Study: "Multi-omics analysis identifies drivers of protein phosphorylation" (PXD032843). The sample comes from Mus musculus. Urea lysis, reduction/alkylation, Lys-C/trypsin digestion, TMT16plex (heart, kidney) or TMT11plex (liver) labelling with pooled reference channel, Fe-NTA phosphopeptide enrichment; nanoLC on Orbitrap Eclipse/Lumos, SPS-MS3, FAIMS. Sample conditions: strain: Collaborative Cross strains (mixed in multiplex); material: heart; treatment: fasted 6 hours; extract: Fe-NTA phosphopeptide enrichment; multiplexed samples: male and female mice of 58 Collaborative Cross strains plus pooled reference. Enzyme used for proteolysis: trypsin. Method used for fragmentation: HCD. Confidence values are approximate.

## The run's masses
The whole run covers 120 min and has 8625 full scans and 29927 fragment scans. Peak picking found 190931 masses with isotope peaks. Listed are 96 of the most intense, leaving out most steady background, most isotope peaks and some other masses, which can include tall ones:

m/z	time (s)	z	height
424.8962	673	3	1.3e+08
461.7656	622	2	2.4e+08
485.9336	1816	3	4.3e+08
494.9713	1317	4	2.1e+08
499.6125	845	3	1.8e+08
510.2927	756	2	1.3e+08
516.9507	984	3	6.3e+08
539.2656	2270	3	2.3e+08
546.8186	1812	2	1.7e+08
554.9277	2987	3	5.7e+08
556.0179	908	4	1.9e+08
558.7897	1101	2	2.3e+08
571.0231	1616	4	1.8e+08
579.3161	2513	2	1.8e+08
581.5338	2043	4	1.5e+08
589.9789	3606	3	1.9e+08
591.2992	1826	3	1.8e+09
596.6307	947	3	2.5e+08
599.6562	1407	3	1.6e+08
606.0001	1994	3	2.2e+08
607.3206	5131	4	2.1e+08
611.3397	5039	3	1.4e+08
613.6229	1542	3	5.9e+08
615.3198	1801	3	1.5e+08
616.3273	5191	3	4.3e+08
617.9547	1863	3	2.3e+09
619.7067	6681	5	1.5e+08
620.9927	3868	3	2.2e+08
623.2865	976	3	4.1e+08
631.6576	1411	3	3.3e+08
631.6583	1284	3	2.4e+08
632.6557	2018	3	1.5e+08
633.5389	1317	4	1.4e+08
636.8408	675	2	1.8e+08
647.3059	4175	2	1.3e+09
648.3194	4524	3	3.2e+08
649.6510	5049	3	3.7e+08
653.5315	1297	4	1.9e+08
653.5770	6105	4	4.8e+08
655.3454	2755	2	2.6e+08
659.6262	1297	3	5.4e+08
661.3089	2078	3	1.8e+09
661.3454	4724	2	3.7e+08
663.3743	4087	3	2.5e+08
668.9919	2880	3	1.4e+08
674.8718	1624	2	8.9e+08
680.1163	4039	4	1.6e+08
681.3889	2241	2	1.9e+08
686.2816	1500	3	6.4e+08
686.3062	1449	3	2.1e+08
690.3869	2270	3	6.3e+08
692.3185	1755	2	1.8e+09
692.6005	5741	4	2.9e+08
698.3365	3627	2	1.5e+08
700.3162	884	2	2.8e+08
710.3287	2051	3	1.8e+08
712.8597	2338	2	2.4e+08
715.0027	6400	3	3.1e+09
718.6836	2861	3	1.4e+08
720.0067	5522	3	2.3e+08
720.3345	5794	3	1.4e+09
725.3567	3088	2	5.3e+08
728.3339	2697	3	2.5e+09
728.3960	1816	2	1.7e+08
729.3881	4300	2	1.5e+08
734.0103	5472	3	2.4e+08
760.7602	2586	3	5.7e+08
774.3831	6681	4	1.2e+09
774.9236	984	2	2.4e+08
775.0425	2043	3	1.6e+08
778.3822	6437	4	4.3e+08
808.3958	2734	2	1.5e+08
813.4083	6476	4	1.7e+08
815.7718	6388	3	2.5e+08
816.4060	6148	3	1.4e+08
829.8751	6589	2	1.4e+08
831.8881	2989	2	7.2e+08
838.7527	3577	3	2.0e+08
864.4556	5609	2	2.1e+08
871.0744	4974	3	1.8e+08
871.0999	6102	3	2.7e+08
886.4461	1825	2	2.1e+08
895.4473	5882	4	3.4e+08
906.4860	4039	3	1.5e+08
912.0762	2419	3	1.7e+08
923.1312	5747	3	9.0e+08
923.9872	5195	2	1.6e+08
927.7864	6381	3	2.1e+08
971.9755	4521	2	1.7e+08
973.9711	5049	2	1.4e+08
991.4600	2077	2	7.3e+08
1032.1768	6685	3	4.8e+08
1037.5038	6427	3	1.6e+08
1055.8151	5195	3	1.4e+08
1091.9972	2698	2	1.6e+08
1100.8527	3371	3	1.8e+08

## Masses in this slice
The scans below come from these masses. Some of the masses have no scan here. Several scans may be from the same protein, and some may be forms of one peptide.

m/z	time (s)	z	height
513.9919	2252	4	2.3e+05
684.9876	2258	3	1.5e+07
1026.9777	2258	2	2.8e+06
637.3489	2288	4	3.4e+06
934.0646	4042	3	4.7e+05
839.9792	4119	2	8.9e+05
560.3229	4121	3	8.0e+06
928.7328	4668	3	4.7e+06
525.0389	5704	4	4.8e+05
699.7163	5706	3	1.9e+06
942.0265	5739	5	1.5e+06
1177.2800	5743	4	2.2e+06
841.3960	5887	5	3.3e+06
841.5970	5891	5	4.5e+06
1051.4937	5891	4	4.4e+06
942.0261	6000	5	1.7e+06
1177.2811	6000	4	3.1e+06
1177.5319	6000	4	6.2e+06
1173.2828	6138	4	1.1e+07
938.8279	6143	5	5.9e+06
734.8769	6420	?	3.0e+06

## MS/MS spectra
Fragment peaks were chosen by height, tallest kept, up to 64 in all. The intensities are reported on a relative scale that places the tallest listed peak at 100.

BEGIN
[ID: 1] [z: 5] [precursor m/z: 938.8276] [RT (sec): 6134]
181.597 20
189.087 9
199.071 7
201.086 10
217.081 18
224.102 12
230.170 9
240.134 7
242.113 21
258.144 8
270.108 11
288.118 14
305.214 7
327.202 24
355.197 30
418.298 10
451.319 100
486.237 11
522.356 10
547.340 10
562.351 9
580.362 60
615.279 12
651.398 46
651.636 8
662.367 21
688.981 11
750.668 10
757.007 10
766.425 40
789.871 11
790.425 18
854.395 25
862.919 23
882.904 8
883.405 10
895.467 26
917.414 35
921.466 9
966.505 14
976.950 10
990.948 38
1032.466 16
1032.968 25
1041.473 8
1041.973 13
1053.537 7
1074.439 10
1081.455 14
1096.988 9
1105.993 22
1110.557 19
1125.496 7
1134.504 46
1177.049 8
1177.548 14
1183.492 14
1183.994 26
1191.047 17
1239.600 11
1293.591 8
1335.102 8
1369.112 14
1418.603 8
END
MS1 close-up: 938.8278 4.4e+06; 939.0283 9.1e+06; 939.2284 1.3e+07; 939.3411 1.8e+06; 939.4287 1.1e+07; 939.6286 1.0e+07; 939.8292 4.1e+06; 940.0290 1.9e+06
Top candidate: (tmtpro)-LEDQMQEDREEGS(ph)FTEGLSEASLPSGLMEGSAEDAEK(tmtpro)
Est. probability: 98%
Other candidates: -
Peak identities: 451.32 (y1) | 580.36 (y2) | 651.40 (y3) | 766.43 (y4) | 895.47 (y5) | 966.51 (y6) | 1053.54 (y7) | 1110.56 (y8) | 1239.60 (y9) | 862.92 (y14 2+) | 418.30 (b1) | 547.34 (b2) | 662.37 (b3) | 790.43 (b4) | 921.47 (b5) | 1293.59 (b8) | 789.87 (b10 2+) | 854.40 (b11 2+) | 882.90 (b12 2+) | 1183.49 (b17 2+) | 562.35 (y2-H2O) | 917.41 (b13-H3PO4 2+) | 990.95 (b14-H3PO4 2+) | 1041.47 (b15-H3PO4 2+) | 1081.46 (b15-H2O 2+) | 1105.99 (b16-H3PO4 2+) | 1134.50 (b17-H3PO4 2+) | 1191.05 (b18-H3PO4 2+) | 1418.60 (b22-NH3 2+) | 189.09 (internal SE-CO) | 199.07 (internal SE-H2O) | 201.09 (internal EA) | 217.08 (internal SE) | 224.10 (internal PSG-H2O) | 240.13 (internal GLS-H2O) | 242.11 (internal PSG) | 258.14 (internal GLS) | 270.11 (internal TEG-H2O) | 288.12 (internal TEG) | 355.20 (internal LPSG) | 486.24 (internal PSGLM) | 615.28 (internal PSGLME) | 305.21 (intact tag) | 883.41 (b12 2+ isotope) | 1041.97 (b15-H3PO4 2+ isotope) | 1183.99 (b17 2+ isotope)

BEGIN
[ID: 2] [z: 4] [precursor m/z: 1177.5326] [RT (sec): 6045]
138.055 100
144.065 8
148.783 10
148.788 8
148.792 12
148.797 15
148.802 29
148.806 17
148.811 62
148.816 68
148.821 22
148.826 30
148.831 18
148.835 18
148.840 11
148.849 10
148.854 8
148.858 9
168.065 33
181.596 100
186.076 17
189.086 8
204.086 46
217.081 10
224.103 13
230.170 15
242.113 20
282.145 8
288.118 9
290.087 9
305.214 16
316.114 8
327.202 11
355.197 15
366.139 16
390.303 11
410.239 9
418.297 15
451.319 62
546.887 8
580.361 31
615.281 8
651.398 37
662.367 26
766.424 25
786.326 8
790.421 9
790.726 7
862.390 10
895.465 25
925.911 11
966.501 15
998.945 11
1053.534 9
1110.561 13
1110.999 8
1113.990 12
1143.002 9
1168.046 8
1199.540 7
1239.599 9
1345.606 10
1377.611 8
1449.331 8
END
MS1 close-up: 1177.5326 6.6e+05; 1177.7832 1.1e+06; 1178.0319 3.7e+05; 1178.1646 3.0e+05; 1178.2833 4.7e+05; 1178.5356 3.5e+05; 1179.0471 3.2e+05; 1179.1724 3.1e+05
Top candidate: (tmtpro)-LEDQM(ox)QEDREEGSFTEGLSEASLPS(ph)GLMEGSAEDAEK(tmtpro) picked at isotope +1
Est. probability: 80%
Other candidates: -
Peak identities: 451.32 (y1) | 580.36 (y2) | 651.40 (y3) | 766.42 (y4) | 895.47 (y5) | 966.50 (y6) | 1053.53 (y7) | 1110.56 (y8) | 1239.60 (y9) | 418.30 (b1) | 662.37 (b3) | 790.42 (b4) | 862.39 (b11 2+) | 925.91 (b13-NH3 2+) | 998.95 (b14-H2O 2+) | 1113.99 (b16-H2O 2+) | 1143.00 (b17-NH3 2+) | 1199.54 (b18-NH3 2+) | 390.30 (a1) | 288.12 (internal TEG) | 316.11 (internal EEG) | 305.21 (intact tag)

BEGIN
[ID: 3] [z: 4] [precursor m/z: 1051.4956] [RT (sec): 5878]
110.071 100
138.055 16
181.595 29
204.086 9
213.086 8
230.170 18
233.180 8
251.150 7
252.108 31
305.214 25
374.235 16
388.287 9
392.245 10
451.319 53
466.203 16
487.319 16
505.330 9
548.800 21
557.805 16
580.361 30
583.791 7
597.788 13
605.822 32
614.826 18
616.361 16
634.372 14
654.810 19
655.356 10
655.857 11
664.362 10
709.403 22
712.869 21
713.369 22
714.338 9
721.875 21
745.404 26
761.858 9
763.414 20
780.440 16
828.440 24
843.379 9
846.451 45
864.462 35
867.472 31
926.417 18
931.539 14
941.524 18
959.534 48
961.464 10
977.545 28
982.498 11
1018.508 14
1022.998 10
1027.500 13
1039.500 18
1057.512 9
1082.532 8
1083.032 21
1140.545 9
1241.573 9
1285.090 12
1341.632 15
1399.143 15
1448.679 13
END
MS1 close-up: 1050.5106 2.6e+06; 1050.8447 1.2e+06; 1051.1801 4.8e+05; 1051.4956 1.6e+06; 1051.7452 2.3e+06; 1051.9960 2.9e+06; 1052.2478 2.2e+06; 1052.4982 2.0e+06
Top candidate: (tmtpro)-S(ph)LEETLHNVDLSSDDELPRDEEALEDSAEEK(tmtpro)
Est. probability: 98%
Other candidates: -
Peak identities: 451.32 (y1) | 580.36 (y2) | 709.40 (y3) | 780.44 (y4) | 867.47 (y5) | 982.50 (y6) | 961.46 (y14 2+) | 1082.53 (y16 2+) | 714.34 (b3) | 843.38 (b4) | 1057.51 (b6) | 597.79 (b7 2+) | 654.81 (b8 2+) | 761.86 (b10 2+) | 763.41 (y4-NH3) | 487.32 (b2-H3PO4) | 616.36 (b3-H3PO4) | 745.40 (b4-H3PO4) | 846.45 (b5-H3PO4) | 926.42 (b5-H2O) | 959.53 (b6-H3PO4) | 1039.50 (b6-H2O) | 548.80 (b7-H3PO4 2+) | 605.82 (b8-H3PO4 2+) | 655.36 (b9-H3PO4 2+) | 251.15 (internal LH) | 252.11 (internal HN) | 466.20 (internal HNVD) | 110.07 (immonium H) | 305.21 (intact tag) | 655.86 (b9-H3PO4 2+ isotope)

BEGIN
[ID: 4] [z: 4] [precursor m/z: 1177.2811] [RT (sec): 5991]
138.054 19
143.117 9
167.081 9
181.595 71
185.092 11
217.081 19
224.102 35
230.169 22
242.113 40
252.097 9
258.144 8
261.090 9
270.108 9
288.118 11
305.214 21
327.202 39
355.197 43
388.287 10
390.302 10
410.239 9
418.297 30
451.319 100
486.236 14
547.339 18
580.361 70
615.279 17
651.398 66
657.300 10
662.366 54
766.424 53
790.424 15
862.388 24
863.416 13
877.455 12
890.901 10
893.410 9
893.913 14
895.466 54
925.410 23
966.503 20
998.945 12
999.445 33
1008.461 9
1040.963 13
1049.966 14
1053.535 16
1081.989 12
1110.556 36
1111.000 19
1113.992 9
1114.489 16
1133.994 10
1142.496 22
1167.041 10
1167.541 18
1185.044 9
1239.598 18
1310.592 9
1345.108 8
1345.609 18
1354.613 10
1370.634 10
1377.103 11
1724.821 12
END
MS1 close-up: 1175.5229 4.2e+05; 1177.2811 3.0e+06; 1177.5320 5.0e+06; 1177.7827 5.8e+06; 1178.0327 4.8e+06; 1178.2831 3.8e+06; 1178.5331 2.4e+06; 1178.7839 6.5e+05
Compared with scan 1, the neutral mass is about 15.99 Da heavier. Shared peaks include that scan's y2, y3, y4, y5, y6, y7, y8 and y9. Moved by the same mass, divided by the ion's charge: scan 1's b11 2+ to 862.39, b12 2+ to 890.90.
Top candidate: (tmtpro)-LEDQM(ox)QEDREEGS(ph)FTEGLSEASLPSGLMEGSAEDAEK(tmtpro)
Est. probability: 98%
Other candidates: -
Peak identities: 451.32 (y1) | 580.36 (y2) | 651.40 (y3) | 766.42 (y4) | 895.47 (y5) | 966.50 (y6) | 1053.54 (y7) | 1110.56 (y8) | 1239.60 (y9) | 1370.63 (y10) | 1724.82 (y14) | 418.30 (b1) | 547.34 (b2) | 662.37 (b3) | 790.42 (b4) | 862.39 (b11 2+) | 890.90 (b12 2+) | 877.46 (y5-H2O) | 925.41 (b13-H3PO4 2+) | 998.95 (b14-H3PO4 2+) | 1113.99 (b16-H3PO4 2+) | 1142.50 (b17-H3PO4 2+) | 390.30 (a1) | 167.08 (internal PS-H2O) | 185.09 (internal PS) | 217.08 (internal SE) | 224.10 (internal PSG-H2O) | 242.11 (internal PSG) | 258.14 (internal GLS) | 261.09 (internal ME) | 270.11 (internal TEG-H2O) | 288.12 (internal TEG) | 355.20 (internal LPSG) | 486.24 (internal PSGLM) | 615.28 (internal PSGLME) | 305.21 (intact tag) | 1114.49 (b16-H3PO4 2+ isotope)

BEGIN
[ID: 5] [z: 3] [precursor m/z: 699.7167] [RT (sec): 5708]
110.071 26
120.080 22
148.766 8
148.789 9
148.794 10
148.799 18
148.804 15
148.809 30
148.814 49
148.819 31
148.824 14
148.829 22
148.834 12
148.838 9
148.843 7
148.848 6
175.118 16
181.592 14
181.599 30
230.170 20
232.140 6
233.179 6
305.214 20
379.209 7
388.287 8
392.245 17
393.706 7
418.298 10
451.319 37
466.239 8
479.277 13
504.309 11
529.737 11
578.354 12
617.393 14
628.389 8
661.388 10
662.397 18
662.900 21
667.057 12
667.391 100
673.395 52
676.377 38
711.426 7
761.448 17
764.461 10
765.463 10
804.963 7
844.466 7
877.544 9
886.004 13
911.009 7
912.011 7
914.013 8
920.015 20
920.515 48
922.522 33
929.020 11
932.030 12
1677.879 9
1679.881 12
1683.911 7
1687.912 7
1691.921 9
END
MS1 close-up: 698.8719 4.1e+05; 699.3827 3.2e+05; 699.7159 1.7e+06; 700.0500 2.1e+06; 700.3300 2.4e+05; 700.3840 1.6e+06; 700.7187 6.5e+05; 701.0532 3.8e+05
Top candidate: (tmtpro)-SSPFK(tmtpro)VS(ph)PLSFGR
Est. probability: 99%
Other candidates: -
Peak identities: 175.12 (y1) | 232.14 (y2) | 379.21 (y3) | 466.24 (y4) | 676.38 (y6) | 392.25 (b1) | 479.28 (b2) | 578.35 (b5 2+) | 181.59 (y3-NH3 2+) | 844.47 (y8-H3PO4) | 662.40 (b7-H3PO4 2+) | 667.06 (p-H3PO4 3+) | 120.08 (immonium F) | 305.21 (intact tag) | 662.90 (b7-H3PO4 2+ isotope)

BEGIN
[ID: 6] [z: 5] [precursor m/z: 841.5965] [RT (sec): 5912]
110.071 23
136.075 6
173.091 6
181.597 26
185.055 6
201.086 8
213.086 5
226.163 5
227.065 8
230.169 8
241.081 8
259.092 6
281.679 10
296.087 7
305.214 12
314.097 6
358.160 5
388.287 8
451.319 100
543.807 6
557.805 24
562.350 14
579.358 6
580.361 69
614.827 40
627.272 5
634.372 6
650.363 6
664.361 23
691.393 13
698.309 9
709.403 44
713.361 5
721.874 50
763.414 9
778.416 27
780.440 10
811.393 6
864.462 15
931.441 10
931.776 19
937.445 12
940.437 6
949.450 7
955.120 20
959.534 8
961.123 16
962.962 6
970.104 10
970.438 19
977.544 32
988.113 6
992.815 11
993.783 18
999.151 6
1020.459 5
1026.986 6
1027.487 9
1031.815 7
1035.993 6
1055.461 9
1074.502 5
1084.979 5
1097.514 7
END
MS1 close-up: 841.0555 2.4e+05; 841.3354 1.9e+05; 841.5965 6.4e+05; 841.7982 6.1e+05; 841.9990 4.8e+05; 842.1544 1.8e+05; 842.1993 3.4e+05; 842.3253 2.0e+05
Top candidate: (tmtpro)-SLEETLHNVDLSS(ph)DDELPRDEEALEDSAEEK(tmtpro) picked at isotope +1
Est. probability: 60%
Other candidates: (tmtpro)-SLEETLHNVDLS(ph)SDDELPRDEEALEDSAEEK(tmtpro) picked at isotope +1 (35%)
Peak identities, assuming the first: 451.32 (y1) | 226.16 (y1 2+) | 580.36 (y2) | 709.40 (y3) | 780.44 (y4) | 634.37 (b3) | 763.41 (b4) | 864.46 (b5) | 977.54 (b6) | 557.81 (b7 2+) | 614.83 (b8 2+) | 664.36 (b9 2+) | 721.87 (b10 2+) | 778.42 (b11 2+) | 1020.46 (b15 2+) | 1084.98 (b16 2+) | 970.10 (b22 3+) | 993.78 (b23 3+) | 562.35 (y2-H2O) | 281.68 (y2-H2O 2+) | 691.39 (y3-H2O) | 959.53 (b6-H2O) | 713.36 (b10-NH3 2+) | 1035.99 (b16-H3PO4 2+) | 173.09 (internal EA-CO) | 201.09 (internal EA) | 241.08 (internal EE-H2O) | 259.09 (internal EE) | 358.16 (internal DEL) | 627.27 (internal PRDEE) | 698.31 (internal PRDEEA) | 110.07 (immonium H) | 305.21 (intact tag) | 970.44 (b22 3+ isotope)

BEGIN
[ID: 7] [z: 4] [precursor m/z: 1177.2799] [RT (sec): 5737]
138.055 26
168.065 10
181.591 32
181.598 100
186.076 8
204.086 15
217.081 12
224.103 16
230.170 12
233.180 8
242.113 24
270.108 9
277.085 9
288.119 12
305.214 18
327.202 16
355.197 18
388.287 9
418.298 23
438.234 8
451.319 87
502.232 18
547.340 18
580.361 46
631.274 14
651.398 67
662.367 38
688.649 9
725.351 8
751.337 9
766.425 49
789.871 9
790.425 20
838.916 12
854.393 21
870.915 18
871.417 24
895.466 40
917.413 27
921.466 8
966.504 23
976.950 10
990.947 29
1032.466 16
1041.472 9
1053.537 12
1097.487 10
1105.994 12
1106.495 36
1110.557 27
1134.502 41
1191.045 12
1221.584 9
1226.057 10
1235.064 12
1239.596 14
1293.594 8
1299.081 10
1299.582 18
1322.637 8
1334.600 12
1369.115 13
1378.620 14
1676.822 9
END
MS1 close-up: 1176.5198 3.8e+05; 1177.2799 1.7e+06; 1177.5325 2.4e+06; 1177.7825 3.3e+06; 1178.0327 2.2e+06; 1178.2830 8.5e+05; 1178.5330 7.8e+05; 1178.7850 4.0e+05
The same precursor as scan 4, but 4 min earlier. A modification may sit on another residue here, which would move the fragments between the two sites. The peaks in common include scan 4's y2, y3, y4, y5, y6, y7, y8 and y9.
Top candidate: (tmtpro)-LEDQMQEDREEGS(ph)FTEGLSEASLPSGLM(ox)EGSAEDAEK(tmtpro)
Est. probability: 98%
Other candidates: -
Peak identities: 451.32 (y1) | 580.36 (y2) | 651.40 (y3) | 766.43 (y4) | 895.47 (y5) | 966.50 (y6) | 1053.54 (y7) | 1110.56 (y8) | 1239.60 (y9) | 870.92 (y14 2+) | 418.30 (b1) | 547.34 (b2) | 662.37 (b3) | 790.43 (b4) | 921.47 (b5) | 1293.59 (b8) | 725.35 (b9 2+) | 789.87 (b10 2+) | 854.39 (b11 2+) | 1221.58 (y9-H2O) | 1322.64 (y10-CH4SO) | 1676.82 (y14-CH4SO) | 838.92 (y14-CH4SO 2+) | 917.41 (b13-H3PO4 2+) | 990.95 (b14-H3PO4 2+) | 1041.47 (b15-H3PO4 2+) | 1105.99 (b16-H3PO4 2+) | 1134.50 (b17-H3PO4 2+) | 1191.05 (b18-H3PO4 2+) | 1299.08 (b20-H3PO4 2+) | 1334.60 (b21-H3PO4 2+) | 217.08 (internal SE) | 224.10 (internal PSG-H2O) | 242.11 (internal PSG) | 270.11 (internal TEG-H2O) | 277.09 (internal M(ox)E) | 288.12 (internal TEG) | 355.20 (internal LPSG) | 502.23 (internal PSGLM(ox)) | 631.27 (internal PSGLM(ox)E) | 305.21 (intact tag) | 871.42 (y14 2+ isotope) | 1299.58 (b20-H3PO4 2+ isotope)

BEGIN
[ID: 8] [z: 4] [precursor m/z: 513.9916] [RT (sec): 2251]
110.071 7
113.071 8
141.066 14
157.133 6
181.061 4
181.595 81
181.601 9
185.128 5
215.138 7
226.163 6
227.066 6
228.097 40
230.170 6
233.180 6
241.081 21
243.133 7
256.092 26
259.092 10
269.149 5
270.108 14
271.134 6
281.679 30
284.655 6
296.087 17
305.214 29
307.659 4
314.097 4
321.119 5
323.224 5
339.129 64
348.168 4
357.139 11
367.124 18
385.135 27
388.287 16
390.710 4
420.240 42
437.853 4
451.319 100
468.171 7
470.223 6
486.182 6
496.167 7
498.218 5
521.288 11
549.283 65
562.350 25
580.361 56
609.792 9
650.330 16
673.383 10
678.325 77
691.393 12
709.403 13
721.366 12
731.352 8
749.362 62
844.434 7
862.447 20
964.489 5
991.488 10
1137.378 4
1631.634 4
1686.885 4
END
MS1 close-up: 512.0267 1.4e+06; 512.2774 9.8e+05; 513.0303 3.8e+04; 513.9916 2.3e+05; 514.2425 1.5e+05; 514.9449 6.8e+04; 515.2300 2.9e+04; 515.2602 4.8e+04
Against scan 3, this peptide measures about 2150.02 Da lighter. Recurring here: scan 3's y1, y2 and y3.
Top candidate: (tmtpro)-DEEALEDS(ph)AEEK(tmtpro)
Est. probability: 99%
Other candidates: -
Peak identities: 451.32 (y1) | 226.16 (y1 2+) | 580.36 (y2) | 709.40 (y3) | 420.24 (b1) | 549.28 (b2) | 678.33 (b3) | 749.36 (b4) | 862.45 (b5) | 991.49 (b6) | 562.35 (y2-H2O) | 281.68 (y2-H2O 2+) | 691.39 (y3-H2O) | 964.49 (y6-H3PO4) | 731.35 (b4-H2O) | 844.43 (b5-H2O) | 521.29 (a2) | 650.33 (a3) | 721.37 (a4) | 157.13 (internal AL-CO) | 185.13 (internal AL) | 215.14 (internal LE-CO) | 241.08 (internal EE-H2O) | 243.13 (internal LE) | 259.09 (internal EE) | 305.21 (intact tag)

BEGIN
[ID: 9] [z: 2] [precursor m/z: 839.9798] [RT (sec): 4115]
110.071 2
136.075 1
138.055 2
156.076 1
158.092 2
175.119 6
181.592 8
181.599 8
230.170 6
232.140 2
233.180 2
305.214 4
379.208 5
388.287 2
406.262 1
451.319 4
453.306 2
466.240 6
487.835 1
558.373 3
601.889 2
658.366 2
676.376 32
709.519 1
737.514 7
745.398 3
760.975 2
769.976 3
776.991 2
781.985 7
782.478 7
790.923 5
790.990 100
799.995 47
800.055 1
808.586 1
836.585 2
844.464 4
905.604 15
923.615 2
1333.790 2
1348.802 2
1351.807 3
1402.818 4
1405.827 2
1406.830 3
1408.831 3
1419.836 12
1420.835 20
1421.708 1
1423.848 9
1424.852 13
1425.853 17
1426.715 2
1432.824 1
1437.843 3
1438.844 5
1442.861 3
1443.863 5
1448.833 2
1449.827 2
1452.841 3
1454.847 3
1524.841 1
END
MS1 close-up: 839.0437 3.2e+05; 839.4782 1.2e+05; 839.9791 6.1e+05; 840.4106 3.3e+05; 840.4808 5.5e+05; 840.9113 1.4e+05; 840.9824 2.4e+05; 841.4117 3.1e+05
Compared with scan 5, the neutral mass is about 418.18 Da lighter. Shared peaks include scan 5's y1, y2, y3, y4 and y6.
Top candidate: (tmtpro)-K(tmtpro)VS(ph)PLSFGR
Est. probability: 99%
Other candidates: -
Peak identities: 175.12 (y1) | 232.14 (y2) | 379.21 (y3) | 466.24 (y4) | 676.38 (y6) | 737.51 (b1) | 836.59 (b2) | 158.09 (y1-NH3) | 658.37 (y6-H2O) | 745.40 (y7-H3PO4) | 844.46 (y8-H3PO4) | 905.60 (b3-H3PO4) | 558.37 (b5-H3PO4 2+) | 601.89 (b6-H3PO4 2+) | 709.52 (a1) | 808.59 (a2) | 790.99 (p-H3PO4 2+) | 305.21 (intact tag)

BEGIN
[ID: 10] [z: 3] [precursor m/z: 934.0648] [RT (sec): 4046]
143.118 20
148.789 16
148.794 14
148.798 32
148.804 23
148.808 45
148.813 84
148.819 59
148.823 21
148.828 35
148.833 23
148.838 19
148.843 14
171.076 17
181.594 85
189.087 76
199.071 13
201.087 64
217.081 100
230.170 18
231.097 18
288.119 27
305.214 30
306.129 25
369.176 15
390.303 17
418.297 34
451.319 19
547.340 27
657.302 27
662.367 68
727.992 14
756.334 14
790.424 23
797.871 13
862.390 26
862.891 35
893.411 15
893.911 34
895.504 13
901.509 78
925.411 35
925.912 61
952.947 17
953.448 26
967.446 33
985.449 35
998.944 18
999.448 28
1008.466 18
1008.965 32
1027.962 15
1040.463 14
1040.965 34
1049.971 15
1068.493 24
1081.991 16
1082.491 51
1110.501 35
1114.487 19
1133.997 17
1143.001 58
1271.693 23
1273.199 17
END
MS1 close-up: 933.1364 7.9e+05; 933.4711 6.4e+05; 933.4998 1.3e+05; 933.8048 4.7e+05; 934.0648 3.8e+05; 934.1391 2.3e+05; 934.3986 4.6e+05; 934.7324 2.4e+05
Against scan 7, the neutral mass is about 1905.92 Da lighter. Shared peaks include scan 7's b1, b2, b3 and b4.
Top candidate: (tmtpro)-LEDQM(ox)QEDREEGS(ph)FTEGLSEA
Est. probability: 85%
Other candidates: -
Peak identities: 306.13 (y3) | 418.30 (b1) | 547.34 (b2) | 662.37 (b3) | 790.42 (b4) | 797.87 (b10 2+) | 862.39 (b11 2+) | 201.09 (y2-H2O) | 288.12 (y3-H2O) | 925.41 (b13-H3PO4 2+) | 998.94 (b14-H3PO4 2+) | 390.30 (a1) | 305.21 (intact tag) | 862.89 (b11 2+ isotope) | 925.91 (b13-H3PO4 2+ isotope) | 999.45 (b14-H3PO4 2+ isotope)

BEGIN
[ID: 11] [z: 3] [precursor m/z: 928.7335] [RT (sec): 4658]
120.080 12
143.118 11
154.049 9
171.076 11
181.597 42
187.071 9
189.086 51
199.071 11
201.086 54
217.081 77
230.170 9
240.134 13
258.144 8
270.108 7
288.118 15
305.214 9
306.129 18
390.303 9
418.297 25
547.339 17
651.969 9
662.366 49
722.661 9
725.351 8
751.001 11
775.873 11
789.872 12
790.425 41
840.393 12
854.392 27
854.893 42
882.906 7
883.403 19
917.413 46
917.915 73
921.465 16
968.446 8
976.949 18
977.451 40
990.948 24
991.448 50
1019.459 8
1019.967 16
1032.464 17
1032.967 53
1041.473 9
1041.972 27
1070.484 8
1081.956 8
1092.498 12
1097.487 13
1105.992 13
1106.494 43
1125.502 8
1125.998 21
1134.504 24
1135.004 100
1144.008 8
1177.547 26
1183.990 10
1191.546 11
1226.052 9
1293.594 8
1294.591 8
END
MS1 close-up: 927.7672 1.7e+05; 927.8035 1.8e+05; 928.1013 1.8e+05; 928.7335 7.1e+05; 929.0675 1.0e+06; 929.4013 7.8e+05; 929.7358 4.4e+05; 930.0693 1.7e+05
Against scan 10, the neutral mass is about 15.99 Da lighter. The peaks in common include scan 10's b1, b2, b3, b4 and y3. Moved by the same mass, divided by the ion's charge: that scan's b10 2+ to 789.87, b11 2+ to 854.39.
Top candidate: (tmtpro)-LEDQMQEDREEGS(ph)FTEGLSEA
Est. probability: 99%
Other candidates: -
Peak identities: 306.13 (y3) | 418.30 (b1) | 547.34 (b2) | 662.37 (b3) | 790.43 (b4) | 921.47 (b5) | 1293.59 (b8) | 725.35 (b9 2+) | 789.87 (b10 2+) | 854.39 (b11 2+) | 882.91 (b12 2+) | 201.09 (y2-H2O) | 288.12 (y3-H2O) | 917.41 (b13-H3PO4 2+) | 990.95 (b14-H3PO4 2+) | 1041.47 (b15-H3PO4 2+) | 1081.96 (b15-NH3 2+) | 1105.99 (b16-H3PO4 2+) | 1134.50 (b17-H3PO4 2+) | 390.30 (a1) | 240.13 (internal GLS-H2O) | 258.14 (internal GLS) | 120.08 (immonium F) | 305.21 (intact tag) | 854.89 (b11 2+ isotope) | 917.92 (b13-H3PO4 2+ isotope) | 991.45 (b14-H3PO4 2+ isotope) | 1294.59 (b8 isotope)

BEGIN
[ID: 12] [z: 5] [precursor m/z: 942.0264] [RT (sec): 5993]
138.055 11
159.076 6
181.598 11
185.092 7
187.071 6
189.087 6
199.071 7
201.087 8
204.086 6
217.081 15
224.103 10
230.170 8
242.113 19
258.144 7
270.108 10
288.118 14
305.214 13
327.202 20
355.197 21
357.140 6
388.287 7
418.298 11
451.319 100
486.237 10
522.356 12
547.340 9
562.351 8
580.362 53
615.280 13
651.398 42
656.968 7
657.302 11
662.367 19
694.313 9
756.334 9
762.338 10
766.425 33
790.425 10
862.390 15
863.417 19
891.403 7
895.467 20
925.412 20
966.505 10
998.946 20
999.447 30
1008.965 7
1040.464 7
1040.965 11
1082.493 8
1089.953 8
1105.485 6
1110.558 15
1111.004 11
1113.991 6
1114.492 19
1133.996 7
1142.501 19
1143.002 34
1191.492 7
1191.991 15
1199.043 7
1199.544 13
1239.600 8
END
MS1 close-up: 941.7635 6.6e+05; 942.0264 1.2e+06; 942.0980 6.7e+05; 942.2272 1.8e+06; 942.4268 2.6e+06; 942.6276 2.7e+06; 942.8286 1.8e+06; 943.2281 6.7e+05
Same neutral mass as scan 4, at another charge and at about the same time. The peaks in common include that scan's y1, y2, y3, y4, y5, y6, y8 and y9.
Top candidate: (tmtpro)-LEDQM(ox)QEDREEGS(ph)FTEGLSEASLPSGLMEGSAEDAEK(tmtpro)
Est. probability: 98%
Other candidates: -
Peak identities: 451.32 (y1) | 580.36 (y2) | 651.40 (y3) | 766.43 (y4) | 895.47 (y5) | 966.51 (y6) | 1110.56 (y8) | 1239.60 (y9) | 418.30 (b1) | 547.34 (b2) | 662.37 (b3) | 790.43 (b4) | 862.39 (b11 2+) | 1191.49 (b17 2+) | 562.35 (y2-H2O) | 925.41 (b13-H3PO4 2+) | 998.95 (b14-H3PO4 2+) | 1089.95 (b15-NH3 2+) | 1113.99 (b16-H3PO4 2+) | 1142.50 (b17-H3PO4 2+) | 1199.04 (b18-H3PO4 2+) | 159.08 (internal AS) | 185.09 (internal PS) | 187.07 (internal EG) | 189.09 (internal SE-CO) | 199.07 (internal SE-H2O) | 201.09 (internal EA) | 217.08 (internal SE) | 224.10 (internal PSG-H2O) | 242.11 (internal PSG) | 258.14 (internal GLS) | 270.11 (internal TEG-H2O) | 288.12 (internal TEG) | 355.20 (internal LPSG) | 486.24 (internal PSGLM) | 615.28 (internal PSGLME) | 305.21 (intact tag) | 999.45 (b14-H3PO4 2+ isotope) | 1143.00 (b17-H3PO4 2+ isotope) | 1191.99 (b17 2+ isotope) | 1199.54 (b18-H3PO4 2+ isotope)

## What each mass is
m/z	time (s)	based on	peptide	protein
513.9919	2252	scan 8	(tmtpro)-DEEALEDS(ph)AEEK(tmtpro)	Cavin2
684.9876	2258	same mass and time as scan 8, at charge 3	(tmtpro)-DEEALEDS(ph)AEEK(tmtpro)	Cavin2
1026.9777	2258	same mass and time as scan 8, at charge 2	(tmtpro)-DEEALEDS(ph)AEEK(tmtpro)	Cavin2
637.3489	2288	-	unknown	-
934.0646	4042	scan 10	(tmtpro)-LEDQM(ox)QEDREEGS(ph)FTEGLSEA	Cavin2
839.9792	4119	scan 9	(tmtpro)-K(tmtpro)VS(ph)PLSFGR	Cavin2
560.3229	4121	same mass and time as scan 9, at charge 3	(tmtpro)-K(tmtpro)VS(ph)PLSFGR	Cavin2
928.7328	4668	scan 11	(tmtpro)-LEDQMQEDREEGS(ph)FTEGLSEA	Cavin2
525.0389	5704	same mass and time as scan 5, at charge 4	(tmtpro)-SSPFK(tmtpro)VS(ph)PLSFGR	Cavin2
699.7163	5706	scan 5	(tmtpro)-SSPFK(tmtpro)VS(ph)PLSFGR	Cavin2
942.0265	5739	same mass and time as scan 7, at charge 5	(tmtpro)-LEDQMQEDREEGS(ph)FTEGLSEASLPSGLM(ox)EGSAEDAEK(tmtpro)	Cavin2
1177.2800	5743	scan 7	(tmtpro)-LEDQMQEDREEGS(ph)FTEGLSEASLPSGLM(ox)EGSAEDAEK(tmtpro)	Cavin2
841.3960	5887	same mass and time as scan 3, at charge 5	(tmtpro)-S(ph)LEETLHNVDLSSDDELPRDEEALEDSAEEK(tmtpro)	Cavin2
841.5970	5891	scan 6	(tmtpro)-SLEETLHNVDLSS(ph)DDELPRDEEALEDSAEEK(tmtpro) picked at isotope +1 (site uncertain)	Cavin2
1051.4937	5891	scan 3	(tmtpro)-S(ph)LEETLHNVDLSSDDELPRDEEALEDSAEEK(tmtpro)	Cavin2
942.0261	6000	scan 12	(tmtpro)-LEDQM(ox)QEDREEGS(ph)FTEGLSEASLPSGLMEGSAEDAEK(tmtpro)	Cavin2
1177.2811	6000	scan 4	(tmtpro)-LEDQM(ox)QEDREEGS(ph)FTEGLSEASLPSGLMEGSAEDAEK(tmtpro)	Cavin2
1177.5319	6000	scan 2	(tmtpro)-LEDQM(ox)QEDREEGSFTEGLSEASLPS(ph)GLMEGSAEDAEK(tmtpro) picked at isotope +1 (uncertain)	Cavin2, if the peptide is right
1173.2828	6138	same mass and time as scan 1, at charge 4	(tmtpro)-LEDQMQEDREEGS(ph)FTEGLSEASLPSGLMEGSAEDAEK(tmtpro)	Cavin2
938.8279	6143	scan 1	(tmtpro)-LEDQMQEDREEGS(ph)FTEGLSEASLPSGLMEGSAEDAEK(tmtpro)	Cavin2
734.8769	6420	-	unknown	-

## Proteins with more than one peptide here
- Scans 1, 3, 4, 5, 6, 7, 8, 9, 10, 11 and 12: 6 peptides of Caveolae-associated protein 2 (Cavin2, Q63918). These scans cover residues 192-222, 287-299 and 315-351 of its 418 residues. Scan 2 may belong here too.